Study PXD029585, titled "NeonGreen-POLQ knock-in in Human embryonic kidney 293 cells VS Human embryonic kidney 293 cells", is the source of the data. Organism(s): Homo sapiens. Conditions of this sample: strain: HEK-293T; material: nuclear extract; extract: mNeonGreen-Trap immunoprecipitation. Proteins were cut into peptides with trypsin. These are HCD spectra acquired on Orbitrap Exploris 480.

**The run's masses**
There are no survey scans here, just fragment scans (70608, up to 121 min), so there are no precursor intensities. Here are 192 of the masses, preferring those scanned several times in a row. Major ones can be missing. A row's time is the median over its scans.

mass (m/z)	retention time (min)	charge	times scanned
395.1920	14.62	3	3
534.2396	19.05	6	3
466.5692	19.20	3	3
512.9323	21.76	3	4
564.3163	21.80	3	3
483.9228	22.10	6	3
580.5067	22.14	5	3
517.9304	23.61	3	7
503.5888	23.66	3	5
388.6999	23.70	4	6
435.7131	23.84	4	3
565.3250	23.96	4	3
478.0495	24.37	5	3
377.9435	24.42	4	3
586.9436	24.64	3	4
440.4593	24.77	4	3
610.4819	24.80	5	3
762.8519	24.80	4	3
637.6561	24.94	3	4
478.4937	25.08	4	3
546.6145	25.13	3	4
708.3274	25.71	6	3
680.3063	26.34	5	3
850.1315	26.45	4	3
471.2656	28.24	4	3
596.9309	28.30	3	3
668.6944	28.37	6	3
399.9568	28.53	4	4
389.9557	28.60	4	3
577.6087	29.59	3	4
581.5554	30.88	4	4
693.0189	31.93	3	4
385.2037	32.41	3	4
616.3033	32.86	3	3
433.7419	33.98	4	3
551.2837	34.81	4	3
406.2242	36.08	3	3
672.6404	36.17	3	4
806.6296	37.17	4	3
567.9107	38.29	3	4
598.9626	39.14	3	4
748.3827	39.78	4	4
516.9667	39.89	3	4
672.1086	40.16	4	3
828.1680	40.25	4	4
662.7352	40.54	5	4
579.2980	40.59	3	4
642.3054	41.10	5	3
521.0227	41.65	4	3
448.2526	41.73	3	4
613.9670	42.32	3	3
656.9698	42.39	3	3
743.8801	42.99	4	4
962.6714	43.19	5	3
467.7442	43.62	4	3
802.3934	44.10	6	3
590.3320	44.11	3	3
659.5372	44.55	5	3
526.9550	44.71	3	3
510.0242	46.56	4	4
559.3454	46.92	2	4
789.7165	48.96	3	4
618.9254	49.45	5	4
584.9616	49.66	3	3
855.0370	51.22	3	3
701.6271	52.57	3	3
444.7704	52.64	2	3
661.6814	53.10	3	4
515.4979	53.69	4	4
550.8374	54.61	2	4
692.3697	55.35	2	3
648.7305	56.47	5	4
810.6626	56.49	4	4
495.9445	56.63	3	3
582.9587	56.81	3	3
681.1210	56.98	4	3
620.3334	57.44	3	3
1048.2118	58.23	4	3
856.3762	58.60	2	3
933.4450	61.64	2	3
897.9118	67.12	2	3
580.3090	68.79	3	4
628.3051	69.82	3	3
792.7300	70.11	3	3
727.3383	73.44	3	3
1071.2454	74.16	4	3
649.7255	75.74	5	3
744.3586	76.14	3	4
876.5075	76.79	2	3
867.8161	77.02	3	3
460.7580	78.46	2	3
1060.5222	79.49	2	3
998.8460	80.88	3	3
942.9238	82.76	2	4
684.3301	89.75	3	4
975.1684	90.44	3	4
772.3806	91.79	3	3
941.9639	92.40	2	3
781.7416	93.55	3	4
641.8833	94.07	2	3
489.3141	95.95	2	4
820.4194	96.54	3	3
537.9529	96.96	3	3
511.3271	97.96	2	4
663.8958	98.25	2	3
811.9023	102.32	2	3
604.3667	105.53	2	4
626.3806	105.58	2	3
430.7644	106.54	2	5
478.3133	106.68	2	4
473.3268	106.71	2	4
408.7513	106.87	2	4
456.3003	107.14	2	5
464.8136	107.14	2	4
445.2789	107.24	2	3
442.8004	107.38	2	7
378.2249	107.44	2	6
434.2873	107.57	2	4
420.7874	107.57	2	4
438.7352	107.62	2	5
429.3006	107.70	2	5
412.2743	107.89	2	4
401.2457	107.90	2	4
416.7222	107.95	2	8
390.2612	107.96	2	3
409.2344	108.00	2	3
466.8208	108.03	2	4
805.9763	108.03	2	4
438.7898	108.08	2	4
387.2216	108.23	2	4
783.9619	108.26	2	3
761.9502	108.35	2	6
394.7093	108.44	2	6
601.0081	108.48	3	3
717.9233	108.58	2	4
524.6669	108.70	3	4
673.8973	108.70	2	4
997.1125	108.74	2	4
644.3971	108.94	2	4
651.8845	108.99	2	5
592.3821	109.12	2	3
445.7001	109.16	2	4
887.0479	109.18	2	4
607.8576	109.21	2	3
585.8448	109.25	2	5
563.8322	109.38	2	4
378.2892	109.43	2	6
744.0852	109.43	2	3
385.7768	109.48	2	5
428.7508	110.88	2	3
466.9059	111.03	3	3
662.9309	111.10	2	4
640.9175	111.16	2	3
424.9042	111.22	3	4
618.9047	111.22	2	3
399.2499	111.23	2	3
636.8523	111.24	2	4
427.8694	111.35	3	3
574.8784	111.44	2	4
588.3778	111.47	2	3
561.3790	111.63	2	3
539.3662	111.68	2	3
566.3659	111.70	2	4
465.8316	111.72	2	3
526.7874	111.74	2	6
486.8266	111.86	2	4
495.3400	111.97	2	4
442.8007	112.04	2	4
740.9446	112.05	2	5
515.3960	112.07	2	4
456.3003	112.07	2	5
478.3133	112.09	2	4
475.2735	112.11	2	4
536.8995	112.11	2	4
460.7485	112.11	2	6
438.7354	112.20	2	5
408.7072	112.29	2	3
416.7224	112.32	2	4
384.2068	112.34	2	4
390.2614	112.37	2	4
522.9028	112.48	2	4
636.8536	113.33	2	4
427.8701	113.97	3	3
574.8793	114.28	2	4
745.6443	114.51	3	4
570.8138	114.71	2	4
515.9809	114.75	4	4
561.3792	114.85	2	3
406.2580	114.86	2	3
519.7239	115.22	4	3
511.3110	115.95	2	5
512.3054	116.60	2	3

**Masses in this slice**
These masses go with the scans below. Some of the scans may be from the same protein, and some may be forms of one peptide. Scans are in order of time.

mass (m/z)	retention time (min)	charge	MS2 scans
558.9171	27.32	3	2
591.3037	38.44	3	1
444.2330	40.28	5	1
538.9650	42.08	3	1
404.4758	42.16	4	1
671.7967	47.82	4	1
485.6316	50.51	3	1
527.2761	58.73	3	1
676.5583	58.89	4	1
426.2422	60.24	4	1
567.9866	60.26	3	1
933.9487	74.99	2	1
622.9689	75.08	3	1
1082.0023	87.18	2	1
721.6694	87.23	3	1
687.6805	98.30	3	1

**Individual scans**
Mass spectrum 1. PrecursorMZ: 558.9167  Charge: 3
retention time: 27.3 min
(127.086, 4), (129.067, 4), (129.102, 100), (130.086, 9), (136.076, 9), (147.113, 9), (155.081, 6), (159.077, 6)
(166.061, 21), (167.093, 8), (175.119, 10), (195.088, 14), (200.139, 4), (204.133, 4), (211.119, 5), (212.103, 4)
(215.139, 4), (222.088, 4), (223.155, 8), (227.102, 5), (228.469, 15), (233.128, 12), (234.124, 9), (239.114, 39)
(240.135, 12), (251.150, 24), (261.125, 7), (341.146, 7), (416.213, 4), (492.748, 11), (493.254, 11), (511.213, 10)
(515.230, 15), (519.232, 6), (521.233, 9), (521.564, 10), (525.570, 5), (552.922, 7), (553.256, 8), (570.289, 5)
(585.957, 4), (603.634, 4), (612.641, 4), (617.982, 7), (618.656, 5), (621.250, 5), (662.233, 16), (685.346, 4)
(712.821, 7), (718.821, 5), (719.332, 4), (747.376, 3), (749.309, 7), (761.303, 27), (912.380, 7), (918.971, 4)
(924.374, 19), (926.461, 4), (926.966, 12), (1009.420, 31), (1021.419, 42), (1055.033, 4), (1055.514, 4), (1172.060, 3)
Peptide: THTGEKPFTCHECGK
Chance of being right: 90%
Other candidates: none found
Peak labels:
y1 +K	147.113
y2 +G	204.133
y8	924.374
y9 +P	1021.419
y9²⁺	511.213
y13²⁺	718.821
b2 +TH	239.114
y1-H2O	129.102
y1-NH3	130.086
a2	211.119
precursor-H2O³⁺	552.922
int TGEK	416.213
precursor-H2O³⁺+i	553.256

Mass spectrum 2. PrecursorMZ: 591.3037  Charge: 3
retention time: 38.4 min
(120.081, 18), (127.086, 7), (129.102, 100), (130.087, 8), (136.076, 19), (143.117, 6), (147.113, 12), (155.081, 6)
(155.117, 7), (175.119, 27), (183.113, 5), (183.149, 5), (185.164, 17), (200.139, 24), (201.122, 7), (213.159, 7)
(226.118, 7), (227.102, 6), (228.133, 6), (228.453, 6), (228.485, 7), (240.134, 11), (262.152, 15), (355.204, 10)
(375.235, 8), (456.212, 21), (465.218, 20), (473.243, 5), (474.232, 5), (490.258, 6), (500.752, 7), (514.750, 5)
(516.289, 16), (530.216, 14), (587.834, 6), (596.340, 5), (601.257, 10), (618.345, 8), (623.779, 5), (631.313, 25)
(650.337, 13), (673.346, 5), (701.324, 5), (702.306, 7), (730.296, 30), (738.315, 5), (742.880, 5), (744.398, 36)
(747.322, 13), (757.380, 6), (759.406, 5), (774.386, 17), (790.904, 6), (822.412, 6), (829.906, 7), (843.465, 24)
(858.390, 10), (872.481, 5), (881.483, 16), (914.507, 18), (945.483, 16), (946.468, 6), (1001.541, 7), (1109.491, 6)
Peptide: REEDAEKAVIDLNNR
Chance of being right: 99%
Other candidates: none found
Peak labels:
y1 +R	175.119
y4 +LNN	516.289
y5 +D	631.313
y6 +I	744.398
y7 +V	843.465
y8 +A	914.507
b4	530.216
b5 +A	601.257
b6 +E	730.296
b7 +K	858.390
b8²⁺ +A	465.218
b9²⁺ +V	514.750
b8-H2O²⁺	456.212
a6	702.306

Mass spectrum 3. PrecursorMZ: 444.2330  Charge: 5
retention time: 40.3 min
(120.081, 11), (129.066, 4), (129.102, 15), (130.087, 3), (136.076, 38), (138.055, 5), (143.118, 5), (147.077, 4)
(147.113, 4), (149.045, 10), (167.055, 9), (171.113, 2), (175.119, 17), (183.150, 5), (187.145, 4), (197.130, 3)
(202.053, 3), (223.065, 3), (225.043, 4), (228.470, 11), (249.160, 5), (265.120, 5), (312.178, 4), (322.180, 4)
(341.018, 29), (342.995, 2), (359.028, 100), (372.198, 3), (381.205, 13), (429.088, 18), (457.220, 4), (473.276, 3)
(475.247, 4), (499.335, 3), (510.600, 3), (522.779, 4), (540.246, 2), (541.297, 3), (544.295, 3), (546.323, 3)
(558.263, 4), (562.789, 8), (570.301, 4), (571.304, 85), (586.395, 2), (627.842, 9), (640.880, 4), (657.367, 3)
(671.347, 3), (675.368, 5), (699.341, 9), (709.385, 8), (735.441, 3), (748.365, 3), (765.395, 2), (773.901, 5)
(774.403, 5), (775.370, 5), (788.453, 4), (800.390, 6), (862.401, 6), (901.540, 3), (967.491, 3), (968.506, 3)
Peptide: TNREGLEYIPLRHYYHR
Chance of being right: 99%
Other candidates: none found
Peak labels:
y1 +R	175.119
y2 +H	312.178
y3 +Y	475.247
y5 +HY	775.370
y7²⁺ +LR	522.779
y8²⁺ +P	571.304
y8³⁺	381.205
y9²⁺ +I	627.842
y10²⁺ +Y	709.385
y11²⁺ +E	773.901
b3 +TNR	372.198
b5 +EG	558.263
b6 +L	671.347
b7 +E	800.390
y8-NH3²⁺	562.789
imm Y	136.076
y11²⁺+i	774.403

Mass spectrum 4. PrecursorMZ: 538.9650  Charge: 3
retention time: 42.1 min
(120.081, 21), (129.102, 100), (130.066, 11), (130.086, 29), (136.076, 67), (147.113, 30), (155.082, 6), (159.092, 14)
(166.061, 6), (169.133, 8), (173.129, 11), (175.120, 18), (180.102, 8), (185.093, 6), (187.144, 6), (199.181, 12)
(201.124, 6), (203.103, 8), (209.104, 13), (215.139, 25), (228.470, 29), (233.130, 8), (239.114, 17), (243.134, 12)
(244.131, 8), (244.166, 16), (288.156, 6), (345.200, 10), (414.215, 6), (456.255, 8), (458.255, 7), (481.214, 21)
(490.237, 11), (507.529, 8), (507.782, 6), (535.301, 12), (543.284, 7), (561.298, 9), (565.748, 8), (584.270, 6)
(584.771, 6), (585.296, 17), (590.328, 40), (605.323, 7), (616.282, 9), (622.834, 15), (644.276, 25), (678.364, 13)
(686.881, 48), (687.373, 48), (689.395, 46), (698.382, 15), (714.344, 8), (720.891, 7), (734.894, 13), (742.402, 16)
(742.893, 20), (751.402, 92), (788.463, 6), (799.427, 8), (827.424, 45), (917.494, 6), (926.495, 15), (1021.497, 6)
Peptide: IEARIDEVVSRAEK
Chance of being right: 99%
Other candidates: none found
Peak labels:
y1 +K	147.113
y5	590.328
y6 +V	689.395
y6²⁺	345.200
y7 +V	788.463
y12²⁺	686.881
y12³⁺	458.255
y13²⁺ +E	751.402
b2 +IE	243.134
b6	698.382
b7 +E	827.424
b7²⁺	414.215
b8 +V	926.495
b13²⁺	734.894
y1-H2O	129.102
y1-NH3	130.086
y2-NH3²⁺	130.066
y12-NH3²⁺	678.364
y13-H2O²⁺	742.402
y13-NH3²⁺	742.893
a2	215.139
a7	799.427
int ARID	456.255

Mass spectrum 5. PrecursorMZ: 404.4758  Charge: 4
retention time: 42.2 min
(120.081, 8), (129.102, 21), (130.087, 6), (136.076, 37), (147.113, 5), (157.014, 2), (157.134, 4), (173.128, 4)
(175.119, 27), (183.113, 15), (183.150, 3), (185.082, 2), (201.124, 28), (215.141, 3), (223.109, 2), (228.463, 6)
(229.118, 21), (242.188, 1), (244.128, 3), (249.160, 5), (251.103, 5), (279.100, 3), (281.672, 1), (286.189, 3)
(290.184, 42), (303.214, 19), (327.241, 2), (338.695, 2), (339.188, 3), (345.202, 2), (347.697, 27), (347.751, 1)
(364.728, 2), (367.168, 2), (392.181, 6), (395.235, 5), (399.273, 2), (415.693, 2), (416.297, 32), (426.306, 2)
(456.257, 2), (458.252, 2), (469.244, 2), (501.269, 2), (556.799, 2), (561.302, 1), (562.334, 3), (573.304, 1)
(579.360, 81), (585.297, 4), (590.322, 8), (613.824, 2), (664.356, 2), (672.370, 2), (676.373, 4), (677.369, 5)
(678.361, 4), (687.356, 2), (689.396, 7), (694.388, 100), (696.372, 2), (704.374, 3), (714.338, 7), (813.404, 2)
Same neutral mass as scan 4, at another charge and at about the same time. The peaks in common include scan 4's y1, y5, y6, y6²⁺ and y12³⁺.
Peptide: IEARIDEVVSRAEK
Chance of being right: 90%
Other candidates: none found
Peak labels:
y1 +K	147.113
y5	590.322
y6 +V	689.396
y6²⁺	345.202
y10²⁺	573.304
y12³⁺ +AR	458.252
y13³⁺ +E	501.269
b10²⁺	556.799
y1-H2O	129.102
y1-NH3	130.087
y6-NH3	672.370
y12-NH3²⁺	678.361
a2	215.141

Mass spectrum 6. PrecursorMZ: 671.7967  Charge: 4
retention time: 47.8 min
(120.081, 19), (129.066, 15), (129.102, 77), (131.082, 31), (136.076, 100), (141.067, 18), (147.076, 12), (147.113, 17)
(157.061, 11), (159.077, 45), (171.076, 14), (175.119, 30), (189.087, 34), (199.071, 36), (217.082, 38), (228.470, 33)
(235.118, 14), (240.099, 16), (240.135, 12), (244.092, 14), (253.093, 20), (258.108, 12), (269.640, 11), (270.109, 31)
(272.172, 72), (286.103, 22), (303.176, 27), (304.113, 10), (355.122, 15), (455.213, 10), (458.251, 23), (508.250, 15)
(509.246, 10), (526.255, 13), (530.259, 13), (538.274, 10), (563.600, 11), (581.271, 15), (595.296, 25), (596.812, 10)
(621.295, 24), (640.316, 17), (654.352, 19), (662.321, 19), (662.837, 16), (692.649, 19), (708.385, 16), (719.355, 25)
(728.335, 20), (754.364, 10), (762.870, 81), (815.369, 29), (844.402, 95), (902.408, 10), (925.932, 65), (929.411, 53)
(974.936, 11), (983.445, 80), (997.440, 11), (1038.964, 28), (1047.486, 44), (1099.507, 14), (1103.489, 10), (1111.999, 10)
Peptide: ASESSEQDYYSNMRQEALGHEPR
Chance of being right: 99%
Other candidates: none found
Peak labels:
y1 +R	175.119
y2 +P	272.172
y4 +HE	538.274
y4²⁺	269.640
y5 +G	595.296
y6 +L	708.385
y10²⁺	596.812
y12²⁺ +NM	719.355
y13²⁺ +S	762.870
y14²⁺ +Y	844.402
y15²⁺ +Y	925.932
y16²⁺ +D	983.445
y17²⁺ +Q	1047.486
y18²⁺ +E	1111.999
b2 +AS	159.077
y13-NH3²⁺	754.364
y16-NH3²⁺	974.936
y17-NH3²⁺	1038.964
y18-NH3²⁺	1103.489
b2-H2O	141.067
b3-H2O	270.109
a2	131.082
int SE-CO	189.087
int SE-H2O	199.071
int SE	217.082
int EQ-H2O	240.099
int QD	244.092
int EQ	258.108
int SES-H2O	286.103
int SES	304.113
imm Y	136.076

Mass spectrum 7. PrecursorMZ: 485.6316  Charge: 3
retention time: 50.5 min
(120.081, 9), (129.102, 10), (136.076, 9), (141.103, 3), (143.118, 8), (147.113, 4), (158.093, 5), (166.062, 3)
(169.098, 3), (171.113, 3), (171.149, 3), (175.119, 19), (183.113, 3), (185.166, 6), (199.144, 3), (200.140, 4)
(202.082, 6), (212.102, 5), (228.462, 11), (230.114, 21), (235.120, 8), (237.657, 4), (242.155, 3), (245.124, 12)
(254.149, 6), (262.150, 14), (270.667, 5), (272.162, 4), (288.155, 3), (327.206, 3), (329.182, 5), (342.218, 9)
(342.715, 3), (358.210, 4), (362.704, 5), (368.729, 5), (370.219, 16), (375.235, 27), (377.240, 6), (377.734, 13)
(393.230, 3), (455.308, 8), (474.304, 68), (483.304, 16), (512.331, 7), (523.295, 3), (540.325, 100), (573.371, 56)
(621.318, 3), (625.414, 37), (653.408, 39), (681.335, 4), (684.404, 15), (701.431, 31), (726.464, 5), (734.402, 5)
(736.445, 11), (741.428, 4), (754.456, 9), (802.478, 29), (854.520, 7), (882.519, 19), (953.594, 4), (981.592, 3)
Peptide: RAAAIGITQVVISR
Chance of being right: 99%
Other candidates: none found
Peak labels:
y1 +R	175.119
y2 +S	262.150
y3 +I	375.235
y4 +V	474.304
y4²⁺	237.657
y5 +V	573.371
y6 +Q	701.431
y7 +T	802.478
b4	370.219
b5 +I	483.304
b5²⁺	242.155
b6 +G	540.325
b6²⁺	270.667
b7 +I	653.408
b7²⁺	327.206
b8 +T	754.456
b8²⁺	377.734
b9 +Q	882.519
b10 +V	981.592
y1-NH3	158.093
y2-NH3	245.124
y3-NH3	358.210
y6-NH3	684.404
y6-H2O²⁺	342.218
y7-NH3²⁺	393.230
b6-NH3	523.295
b8-H2O	736.445
b8-H2O²⁺	368.729
a5	455.308
a6	512.331
a7	625.414
a8	726.464
a9	854.520
a10	953.594
int IG-CO	143.118
int IG	171.113
int VV-CO	171.149
int VV	199.144
int TQ-H2O	212.102
int TQ	230.114
int GIT-H2O	254.149
int GIT	272.162
int TQV	329.182

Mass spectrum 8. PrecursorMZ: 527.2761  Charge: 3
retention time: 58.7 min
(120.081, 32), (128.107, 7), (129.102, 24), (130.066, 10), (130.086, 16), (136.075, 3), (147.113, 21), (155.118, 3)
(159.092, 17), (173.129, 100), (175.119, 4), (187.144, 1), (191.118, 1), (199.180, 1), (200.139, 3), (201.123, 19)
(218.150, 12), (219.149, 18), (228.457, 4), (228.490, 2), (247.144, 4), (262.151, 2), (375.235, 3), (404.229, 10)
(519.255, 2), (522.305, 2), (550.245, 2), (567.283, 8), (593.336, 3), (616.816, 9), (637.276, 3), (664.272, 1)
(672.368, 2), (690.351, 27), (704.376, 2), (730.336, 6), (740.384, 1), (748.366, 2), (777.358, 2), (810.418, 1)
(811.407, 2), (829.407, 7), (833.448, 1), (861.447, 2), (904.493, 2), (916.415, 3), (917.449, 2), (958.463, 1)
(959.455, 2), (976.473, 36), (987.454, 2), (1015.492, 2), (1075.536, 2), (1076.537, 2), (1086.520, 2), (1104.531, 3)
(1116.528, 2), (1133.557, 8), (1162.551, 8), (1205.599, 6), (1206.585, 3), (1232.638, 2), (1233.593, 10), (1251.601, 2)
Peptide: TVFVSERELDWAK
Chance of being right: 99%
Other candidates: none found
Peak labels:
y1 +K	147.113
y2 +A	218.150
y3 +W	404.229
y4 +D	519.255
y9	1133.557
y9²⁺	567.283
y10²⁺ +V	616.816
y11²⁺ +F	690.351
b2 +TV	201.123
y1-H2O	129.102
y1-NH3	130.086
y2-H2O	200.139
y9-NH3	1116.528
a2	173.129
int VF-CO	219.149
int VF	247.144
imm F	120.081
imm W	159.092

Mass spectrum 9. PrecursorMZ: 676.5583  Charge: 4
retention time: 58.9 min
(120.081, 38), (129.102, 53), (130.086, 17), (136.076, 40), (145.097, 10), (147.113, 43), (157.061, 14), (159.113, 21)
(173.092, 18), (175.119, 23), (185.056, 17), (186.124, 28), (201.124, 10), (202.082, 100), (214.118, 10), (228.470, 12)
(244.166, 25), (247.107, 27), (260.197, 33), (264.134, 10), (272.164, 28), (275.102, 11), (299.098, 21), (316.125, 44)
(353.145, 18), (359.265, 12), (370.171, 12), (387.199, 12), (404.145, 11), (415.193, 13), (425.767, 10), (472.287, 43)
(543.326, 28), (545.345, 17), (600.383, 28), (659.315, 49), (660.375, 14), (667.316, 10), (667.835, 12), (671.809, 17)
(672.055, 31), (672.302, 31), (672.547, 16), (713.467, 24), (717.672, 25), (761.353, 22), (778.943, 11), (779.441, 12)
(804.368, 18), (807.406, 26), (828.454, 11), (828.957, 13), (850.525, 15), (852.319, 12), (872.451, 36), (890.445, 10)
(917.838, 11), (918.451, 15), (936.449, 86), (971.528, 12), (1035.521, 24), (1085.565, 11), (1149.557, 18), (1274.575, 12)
Peptide: (-17.03)-QYEMGECTRGGFCNFM(+15.99)HLKPISR
Chance of being right: 55%
Other candidates: (-17.03)-QYEM(+15.99)GECTRGGFCNFMHLKPISR, 30%
Peak labels (first sequence):
y1 +R	175.119
y4 +PIS	472.287
y5 +K	600.383
y6 +L	713.467
y7 +H	850.525
y7²⁺	425.767
b2 +(-17.03)-QY	275.102
b3 +E	404.145
a2	247.107
precursor-H2O⁴⁺	672.055
precursor-NH3⁴⁺	672.302
imm F	120.081
imm Y	136.076
precursor-NH3⁴⁺+i	672.547
Likely also present: SNNVEM(+15.99)DWVLK/2 at m/z 675.82, with y1 147.113, b2 202.082, y2 260.197, b3 316.125, y3 359.265, b4 415.193, y4 545.345, y5 660.375, y6 807.406, y7 936.449, y8 1035.521, y9 1149.557

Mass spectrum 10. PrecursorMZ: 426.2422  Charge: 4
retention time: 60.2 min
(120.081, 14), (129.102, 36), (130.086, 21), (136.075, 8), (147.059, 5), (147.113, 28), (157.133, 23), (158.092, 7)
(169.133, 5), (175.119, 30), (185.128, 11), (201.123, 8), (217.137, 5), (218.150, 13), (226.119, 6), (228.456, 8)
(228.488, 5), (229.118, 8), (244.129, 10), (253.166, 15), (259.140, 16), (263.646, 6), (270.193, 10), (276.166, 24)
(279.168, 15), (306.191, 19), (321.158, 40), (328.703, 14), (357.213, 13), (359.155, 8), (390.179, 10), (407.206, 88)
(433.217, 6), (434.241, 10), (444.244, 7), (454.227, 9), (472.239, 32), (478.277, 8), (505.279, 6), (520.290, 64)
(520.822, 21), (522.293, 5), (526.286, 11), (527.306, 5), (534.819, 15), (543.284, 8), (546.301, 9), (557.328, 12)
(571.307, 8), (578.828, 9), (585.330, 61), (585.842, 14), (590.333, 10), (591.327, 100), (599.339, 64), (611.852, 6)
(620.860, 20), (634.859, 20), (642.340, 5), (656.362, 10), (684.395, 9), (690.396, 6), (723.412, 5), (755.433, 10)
Peptide: LRFEPVRGLEAICAK
Chance of being right: 99%
Other candidates: none found
Peak labels:
y1 +K	147.113
y2 +A	218.150
y3 +C	321.158
y4 +I	434.241
y5 +A	505.279
y11²⁺	578.828
b2 +LR	270.193
b4 +FE	546.301
b8²⁺	478.277
b9²⁺ +L	534.819
b10²⁺ +E	599.339
b11²⁺ +A	634.859
y1-H2O	129.102
y1-NH3	130.086
y2-NH3	201.123
b2-NH3	253.166
b10-H2O²⁺	590.333
int RFE	433.217
imm F	120.081
Likely also present: LDKDIVALMTR/3 at m/z 425.58, with y1 175.119, b2 229.118, y2 276.166, b3 357.213, y3 407.206, b4 472.239, y4 520.290, y5 591.327, b6 684.395, y6 690.396, b7 755.433

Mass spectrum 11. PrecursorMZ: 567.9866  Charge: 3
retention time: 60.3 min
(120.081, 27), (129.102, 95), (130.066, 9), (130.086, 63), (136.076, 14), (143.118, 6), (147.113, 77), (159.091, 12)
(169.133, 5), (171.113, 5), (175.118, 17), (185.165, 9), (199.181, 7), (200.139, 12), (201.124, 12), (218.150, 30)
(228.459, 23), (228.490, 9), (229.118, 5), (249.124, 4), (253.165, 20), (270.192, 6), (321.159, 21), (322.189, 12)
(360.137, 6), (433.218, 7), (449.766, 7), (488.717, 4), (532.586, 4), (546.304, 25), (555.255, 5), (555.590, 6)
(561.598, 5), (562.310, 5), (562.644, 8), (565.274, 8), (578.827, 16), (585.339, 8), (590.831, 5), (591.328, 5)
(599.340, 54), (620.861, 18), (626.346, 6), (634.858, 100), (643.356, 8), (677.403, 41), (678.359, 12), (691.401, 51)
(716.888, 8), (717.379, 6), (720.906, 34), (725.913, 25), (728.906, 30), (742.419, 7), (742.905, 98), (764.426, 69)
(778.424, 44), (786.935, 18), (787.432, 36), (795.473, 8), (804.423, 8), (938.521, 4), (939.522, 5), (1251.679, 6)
The same neutral mass as scan 10, in a different charge state and at about the same time. Shared peaks include scan 10's b2, b4, b10²⁺, b11²⁺, y1, y2, y3 and y11²⁺.
Peptide: LRFEPVRGLEAICAK
Chance of being right: 99%
Other candidates: none found
Peak labels:
y1 +K	147.113
y2 +A	218.150
y3 +C	321.159
y8	804.423
y11²⁺ +PVR	578.827
y13²⁺ +FE	716.888
b2 +LR	270.192
b4 +FE	546.304
b5 +P	643.356
b6 +V	742.419
b7²⁺ +R	449.766
b10²⁺ +GLE	599.340
b11²⁺ +A	634.858
b12²⁺ +I	691.401
b13²⁺ +C	742.905
b14²⁺ +A	778.424
y1-H2O	129.102
y1-NH3	130.086
y2-H2O	200.139
y2-NH3	201.124
b2-NH3	253.165
b8-NH3	938.521
b10-NH3²⁺	590.831
b11-NH3	1251.679
b11-NH3²⁺	626.346
precursor-NH3³⁺	562.310
int GL-CO	143.118
int GL	171.113
int RFE	433.218
imm F	120.081
precursor-NH3³⁺+i	562.644
b10-NH3²⁺+i	591.328
b8-NH3+i	939.522

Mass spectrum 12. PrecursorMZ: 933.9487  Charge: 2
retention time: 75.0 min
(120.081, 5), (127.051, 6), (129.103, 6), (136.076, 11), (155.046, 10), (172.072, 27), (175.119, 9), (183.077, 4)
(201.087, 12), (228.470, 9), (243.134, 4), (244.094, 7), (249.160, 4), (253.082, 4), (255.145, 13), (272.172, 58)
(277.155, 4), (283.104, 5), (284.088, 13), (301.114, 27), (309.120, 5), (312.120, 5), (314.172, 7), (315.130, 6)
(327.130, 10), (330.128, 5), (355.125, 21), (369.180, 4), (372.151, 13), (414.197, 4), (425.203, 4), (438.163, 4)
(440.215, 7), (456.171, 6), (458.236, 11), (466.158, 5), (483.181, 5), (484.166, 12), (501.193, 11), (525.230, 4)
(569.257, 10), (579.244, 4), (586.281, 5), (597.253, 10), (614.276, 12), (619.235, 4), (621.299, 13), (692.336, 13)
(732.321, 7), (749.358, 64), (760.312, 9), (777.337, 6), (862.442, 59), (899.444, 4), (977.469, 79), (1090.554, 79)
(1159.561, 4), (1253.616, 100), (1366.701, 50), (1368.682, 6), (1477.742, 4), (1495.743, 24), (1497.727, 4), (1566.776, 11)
Peptide: GNEAELYIDIGAYGEPR
Chance of being right: 99%
Other candidates: none found
Peak labels:
y1 +R	175.119
y2 +P	272.172
y4 +GE	458.236
y5 +Y	621.299
y6 +A	692.336
y7 +G	749.358
y8 +I	862.442
y9 +D	977.469
y10 +I	1090.554
y11 +Y	1253.616
y12 +L	1366.701
y13 +E	1495.743
y14 +A	1566.776
b2 +GN	172.072
b3 +E	301.114
b4 +A	372.151
b5 +E	501.193
b6 +L	614.276
b7 +Y	777.337
y2-NH3	255.145
y13-H2O	1477.742
b2-NH3	155.046
b3-H2O	283.104
b3-NH3	284.088
b4-NH3	355.125
b5-H2O	483.181
b5-NH3	484.166
b6-NH3	597.253
b7-NH3	760.312
a6	586.281
int EA-H2O	183.077
int EA	201.087
int EL	243.134
int NE	244.094
int LY-CO	249.160
int LY	277.155
int EAE-H2O	312.120
int AEL	314.172
int NEA	315.130
int EAE	330.128
imm Y	136.076

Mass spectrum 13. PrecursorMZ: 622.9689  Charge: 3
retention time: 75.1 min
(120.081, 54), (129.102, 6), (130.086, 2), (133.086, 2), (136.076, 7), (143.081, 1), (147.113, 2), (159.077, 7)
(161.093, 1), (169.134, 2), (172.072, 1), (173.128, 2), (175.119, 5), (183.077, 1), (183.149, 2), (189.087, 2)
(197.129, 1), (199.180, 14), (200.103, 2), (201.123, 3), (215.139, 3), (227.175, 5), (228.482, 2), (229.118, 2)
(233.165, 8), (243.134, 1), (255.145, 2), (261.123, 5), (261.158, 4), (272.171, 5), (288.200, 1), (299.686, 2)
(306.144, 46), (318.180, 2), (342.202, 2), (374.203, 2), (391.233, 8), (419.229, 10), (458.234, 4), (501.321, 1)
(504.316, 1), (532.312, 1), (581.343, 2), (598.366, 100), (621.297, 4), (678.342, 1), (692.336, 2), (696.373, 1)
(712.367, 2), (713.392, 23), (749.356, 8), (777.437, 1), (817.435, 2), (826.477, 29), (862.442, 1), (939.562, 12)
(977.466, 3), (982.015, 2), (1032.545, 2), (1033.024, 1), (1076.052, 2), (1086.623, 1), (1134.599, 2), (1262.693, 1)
The same neutral mass as scan 12, at another charge and at about the same time. The peaks in common include that scan's y1, y2, y4, y5, y6, y7, y8 and y9.
Peptide: GNEAELYIDIGAYGEPR
Chance of being right: 90%
Other candidates: none found
Peak labels:
y1 +R	175.119
y2 +P	272.171
y4 +GE	458.234
y5 +Y	621.297
y6 +A	692.336
y7 +G	749.356
y8 +I	862.442
y9 +D	977.466
b2 +GN	172.072
y2-NH3	255.145
imm Y	136.076

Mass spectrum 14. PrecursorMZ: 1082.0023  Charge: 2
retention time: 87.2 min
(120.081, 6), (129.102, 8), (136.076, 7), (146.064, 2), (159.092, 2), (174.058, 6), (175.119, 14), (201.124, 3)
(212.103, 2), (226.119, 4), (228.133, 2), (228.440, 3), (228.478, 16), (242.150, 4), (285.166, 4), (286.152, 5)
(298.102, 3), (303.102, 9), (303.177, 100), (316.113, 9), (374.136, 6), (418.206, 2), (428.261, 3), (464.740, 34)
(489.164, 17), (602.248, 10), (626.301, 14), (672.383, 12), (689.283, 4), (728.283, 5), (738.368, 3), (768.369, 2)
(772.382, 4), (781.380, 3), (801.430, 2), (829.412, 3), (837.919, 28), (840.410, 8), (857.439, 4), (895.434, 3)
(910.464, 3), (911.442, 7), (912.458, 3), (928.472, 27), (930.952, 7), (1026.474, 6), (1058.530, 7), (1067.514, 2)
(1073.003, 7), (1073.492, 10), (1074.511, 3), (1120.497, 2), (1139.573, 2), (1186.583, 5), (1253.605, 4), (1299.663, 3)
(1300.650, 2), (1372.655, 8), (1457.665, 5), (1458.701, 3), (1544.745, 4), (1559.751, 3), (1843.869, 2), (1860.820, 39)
Peptide: (+42.01)-MEADLSGFNIDAPRWDQR
Chance of being right: 99%
Other candidates: none found
Peak labels:
y1 +R	175.119
y2 +Q	303.177
y3 +D	418.206
y6 +PRW	857.439
y7 +A	928.472
y13²⁺	781.380
y14²⁺ +L	837.919
y15²⁺ +D	895.434
y16²⁺ +A	930.952
b1 +(+42.01)-M	174.058
b2 +E	303.102
b3 +A	374.136
b4 +D	489.164
b5 +L	602.248
b6 +S	689.283
b10	1120.497
b16	1860.820
y2-H2O	285.166
y2-NH3	286.152
y6-NH3	840.410
y7-H2O	910.464
y7-NH3	911.442
y8-NH3	1026.474
y10-NH3	1253.605
y14-NH3²⁺	829.412
y16-NH3	1843.869
a1	146.064
precursor-H2O²⁺	1073.003
precursor-NH3²⁺	1073.492
int LS	201.124
int NI	228.133
int EAD-H2O	298.102
int EAD	316.113
imm F	120.081
imm W	159.092

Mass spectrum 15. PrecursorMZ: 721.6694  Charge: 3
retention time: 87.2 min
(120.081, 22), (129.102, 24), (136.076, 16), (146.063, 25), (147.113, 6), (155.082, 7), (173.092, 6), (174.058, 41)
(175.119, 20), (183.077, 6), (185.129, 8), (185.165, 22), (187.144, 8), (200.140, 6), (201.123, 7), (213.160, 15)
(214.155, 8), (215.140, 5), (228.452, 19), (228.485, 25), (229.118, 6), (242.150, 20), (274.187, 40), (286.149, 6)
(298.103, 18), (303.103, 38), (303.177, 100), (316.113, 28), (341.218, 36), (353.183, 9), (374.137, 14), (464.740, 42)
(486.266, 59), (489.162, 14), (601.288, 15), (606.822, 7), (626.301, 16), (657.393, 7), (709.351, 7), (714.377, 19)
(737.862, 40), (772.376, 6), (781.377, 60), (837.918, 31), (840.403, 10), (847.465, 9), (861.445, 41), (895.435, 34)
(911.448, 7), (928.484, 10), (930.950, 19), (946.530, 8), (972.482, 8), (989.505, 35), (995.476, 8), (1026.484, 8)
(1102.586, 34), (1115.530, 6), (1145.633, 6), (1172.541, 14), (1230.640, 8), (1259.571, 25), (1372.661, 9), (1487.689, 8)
Same neutral mass as scan 14, in a different charge state and at about the same time. Shared peaks include scan 14's b4, y1, y2, y7, y13²⁺, y14²⁺, y15²⁺ and y16²⁺.
Peptide: (+42.01)-MEADLSGFNIDAPRWDQR
Chance of being right: 99%
Other candidates: none found
Peak labels:
y1 +R	175.119
y2 +Q	303.177
y7	928.484
y7²⁺	464.740
y11²⁺	709.351
y12²⁺ +G	737.862
y13²⁺ +S	781.377
y14²⁺ +L	837.918
y15²⁺ +D	895.435
y16²⁺ +A	930.950
y17²⁺ +E	995.476
b1 +(+42.01)-M	174.058
b2 +E	303.103
b3 +A	374.137
b4 +D	489.162
y2-NH3	286.149
y6-NH3	840.403
y7-NH3	911.448
y8-NH3	1026.484
y13-H2O²⁺	772.376
a1	146.063
int LS	201.123
int DL	229.118
int EAD-H2O	298.103
int EAD	316.113
imm F	120.081

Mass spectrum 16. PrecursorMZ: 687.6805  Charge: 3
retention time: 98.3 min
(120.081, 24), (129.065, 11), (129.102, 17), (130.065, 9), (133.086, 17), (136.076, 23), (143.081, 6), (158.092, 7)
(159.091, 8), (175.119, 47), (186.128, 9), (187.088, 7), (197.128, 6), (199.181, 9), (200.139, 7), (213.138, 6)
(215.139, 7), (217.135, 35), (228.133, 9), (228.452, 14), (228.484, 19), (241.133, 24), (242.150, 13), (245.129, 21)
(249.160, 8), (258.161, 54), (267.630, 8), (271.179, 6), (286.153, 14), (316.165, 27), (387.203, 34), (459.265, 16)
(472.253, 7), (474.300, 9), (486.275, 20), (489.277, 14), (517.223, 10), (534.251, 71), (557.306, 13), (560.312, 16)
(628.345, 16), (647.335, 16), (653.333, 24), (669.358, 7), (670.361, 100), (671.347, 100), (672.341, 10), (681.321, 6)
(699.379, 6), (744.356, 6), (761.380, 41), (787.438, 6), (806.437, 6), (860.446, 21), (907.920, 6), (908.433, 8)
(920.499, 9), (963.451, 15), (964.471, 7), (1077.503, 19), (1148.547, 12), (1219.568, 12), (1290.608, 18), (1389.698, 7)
Peptide: WVPFAAVAAANCVNIPMMR
Chance of being right: 99%
Other candidates: none found
Peak labels:
y1 +R	175.119
y4 +PMM	534.251
y4²⁺	267.630
y5 +I	647.335
y6 +N	761.380
y7 +V	860.446
y8 +C	963.451
y9 +N	1077.503
y10 +A	1148.547
y11 +A	1219.568
y12 +A	1290.608
y13 +V	1389.698
b2 +WV	286.153
b6	672.341
y1-NH3	158.092
y4-NH3	517.223
y6-NH3	744.356
a2	258.161
int AAV	242.150
int PFA	316.165
int PFAA	387.203
int PFAAVA	557.306
imm F	120.081
imm W	159.091

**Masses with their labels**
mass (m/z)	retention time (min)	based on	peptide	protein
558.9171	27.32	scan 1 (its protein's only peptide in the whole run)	THTGEKPFTCHECGK	ZNF75A (rests on one peptide)
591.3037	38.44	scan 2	REEDAEKAVIDLNNR	U2AF1
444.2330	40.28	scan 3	TNREGLEYIPLRHYYHR	DHCR24
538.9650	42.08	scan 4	IEARIDEVVSRAEK	ALKBH5
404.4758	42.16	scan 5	IEARIDEVVSRAEK	ALKBH5
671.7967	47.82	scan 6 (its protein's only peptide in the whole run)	ASESSEQDYYSNMRQEALGHEPR	RBM45 (rests on one peptide)
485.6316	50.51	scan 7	RAAAIGITQVVISR	SFXN2
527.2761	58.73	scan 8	TVFVSERELDWAK	SFXN2
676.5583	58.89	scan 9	(-17.03)-QYEMGECTRGGFCNFM(+15.99)HLKPISR (site uncertain)	U2AF1
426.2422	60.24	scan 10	LRFEPVRGLEAICAK	DHCR24
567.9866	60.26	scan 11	LRFEPVRGLEAICAK	DHCR24
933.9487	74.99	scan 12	GNEAELYIDIGAYGEPR	DHCR24
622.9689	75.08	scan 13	GNEAELYIDIGAYGEPR	DHCR24
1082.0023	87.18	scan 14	(+42.01)-MEADLSGFNIDAPRWDQR	SFXN2
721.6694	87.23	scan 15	(+42.01)-MEADLSGFNIDAPRWDQR	SFXN2
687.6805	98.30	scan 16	WVPFAAVAAANCVNIPMMR	SFXN2

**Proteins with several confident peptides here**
- Scans 2 and 9: 2 peptides of Splicing factor U2AF 35 kDa subunit (U2AF1, Q01081). These scans cover residues 119-133 and 157-179 of its 240 residues.
- Scans 3, 10, 11, 12 and 13: 3 peptides of Delta(24)-sterol reductase (DHCR24, Q15392). These scans cover residues 240-254, 314-330 and 428-444 of its 516 residues.
- Scans 7, 8, 14, 15 and 16: 4 peptides of Sideroflexin-2 (SFXN2, Q96NB2). These scans cover residues 1-18, 35-47, 178-196 and 219-232 of its 322 residues.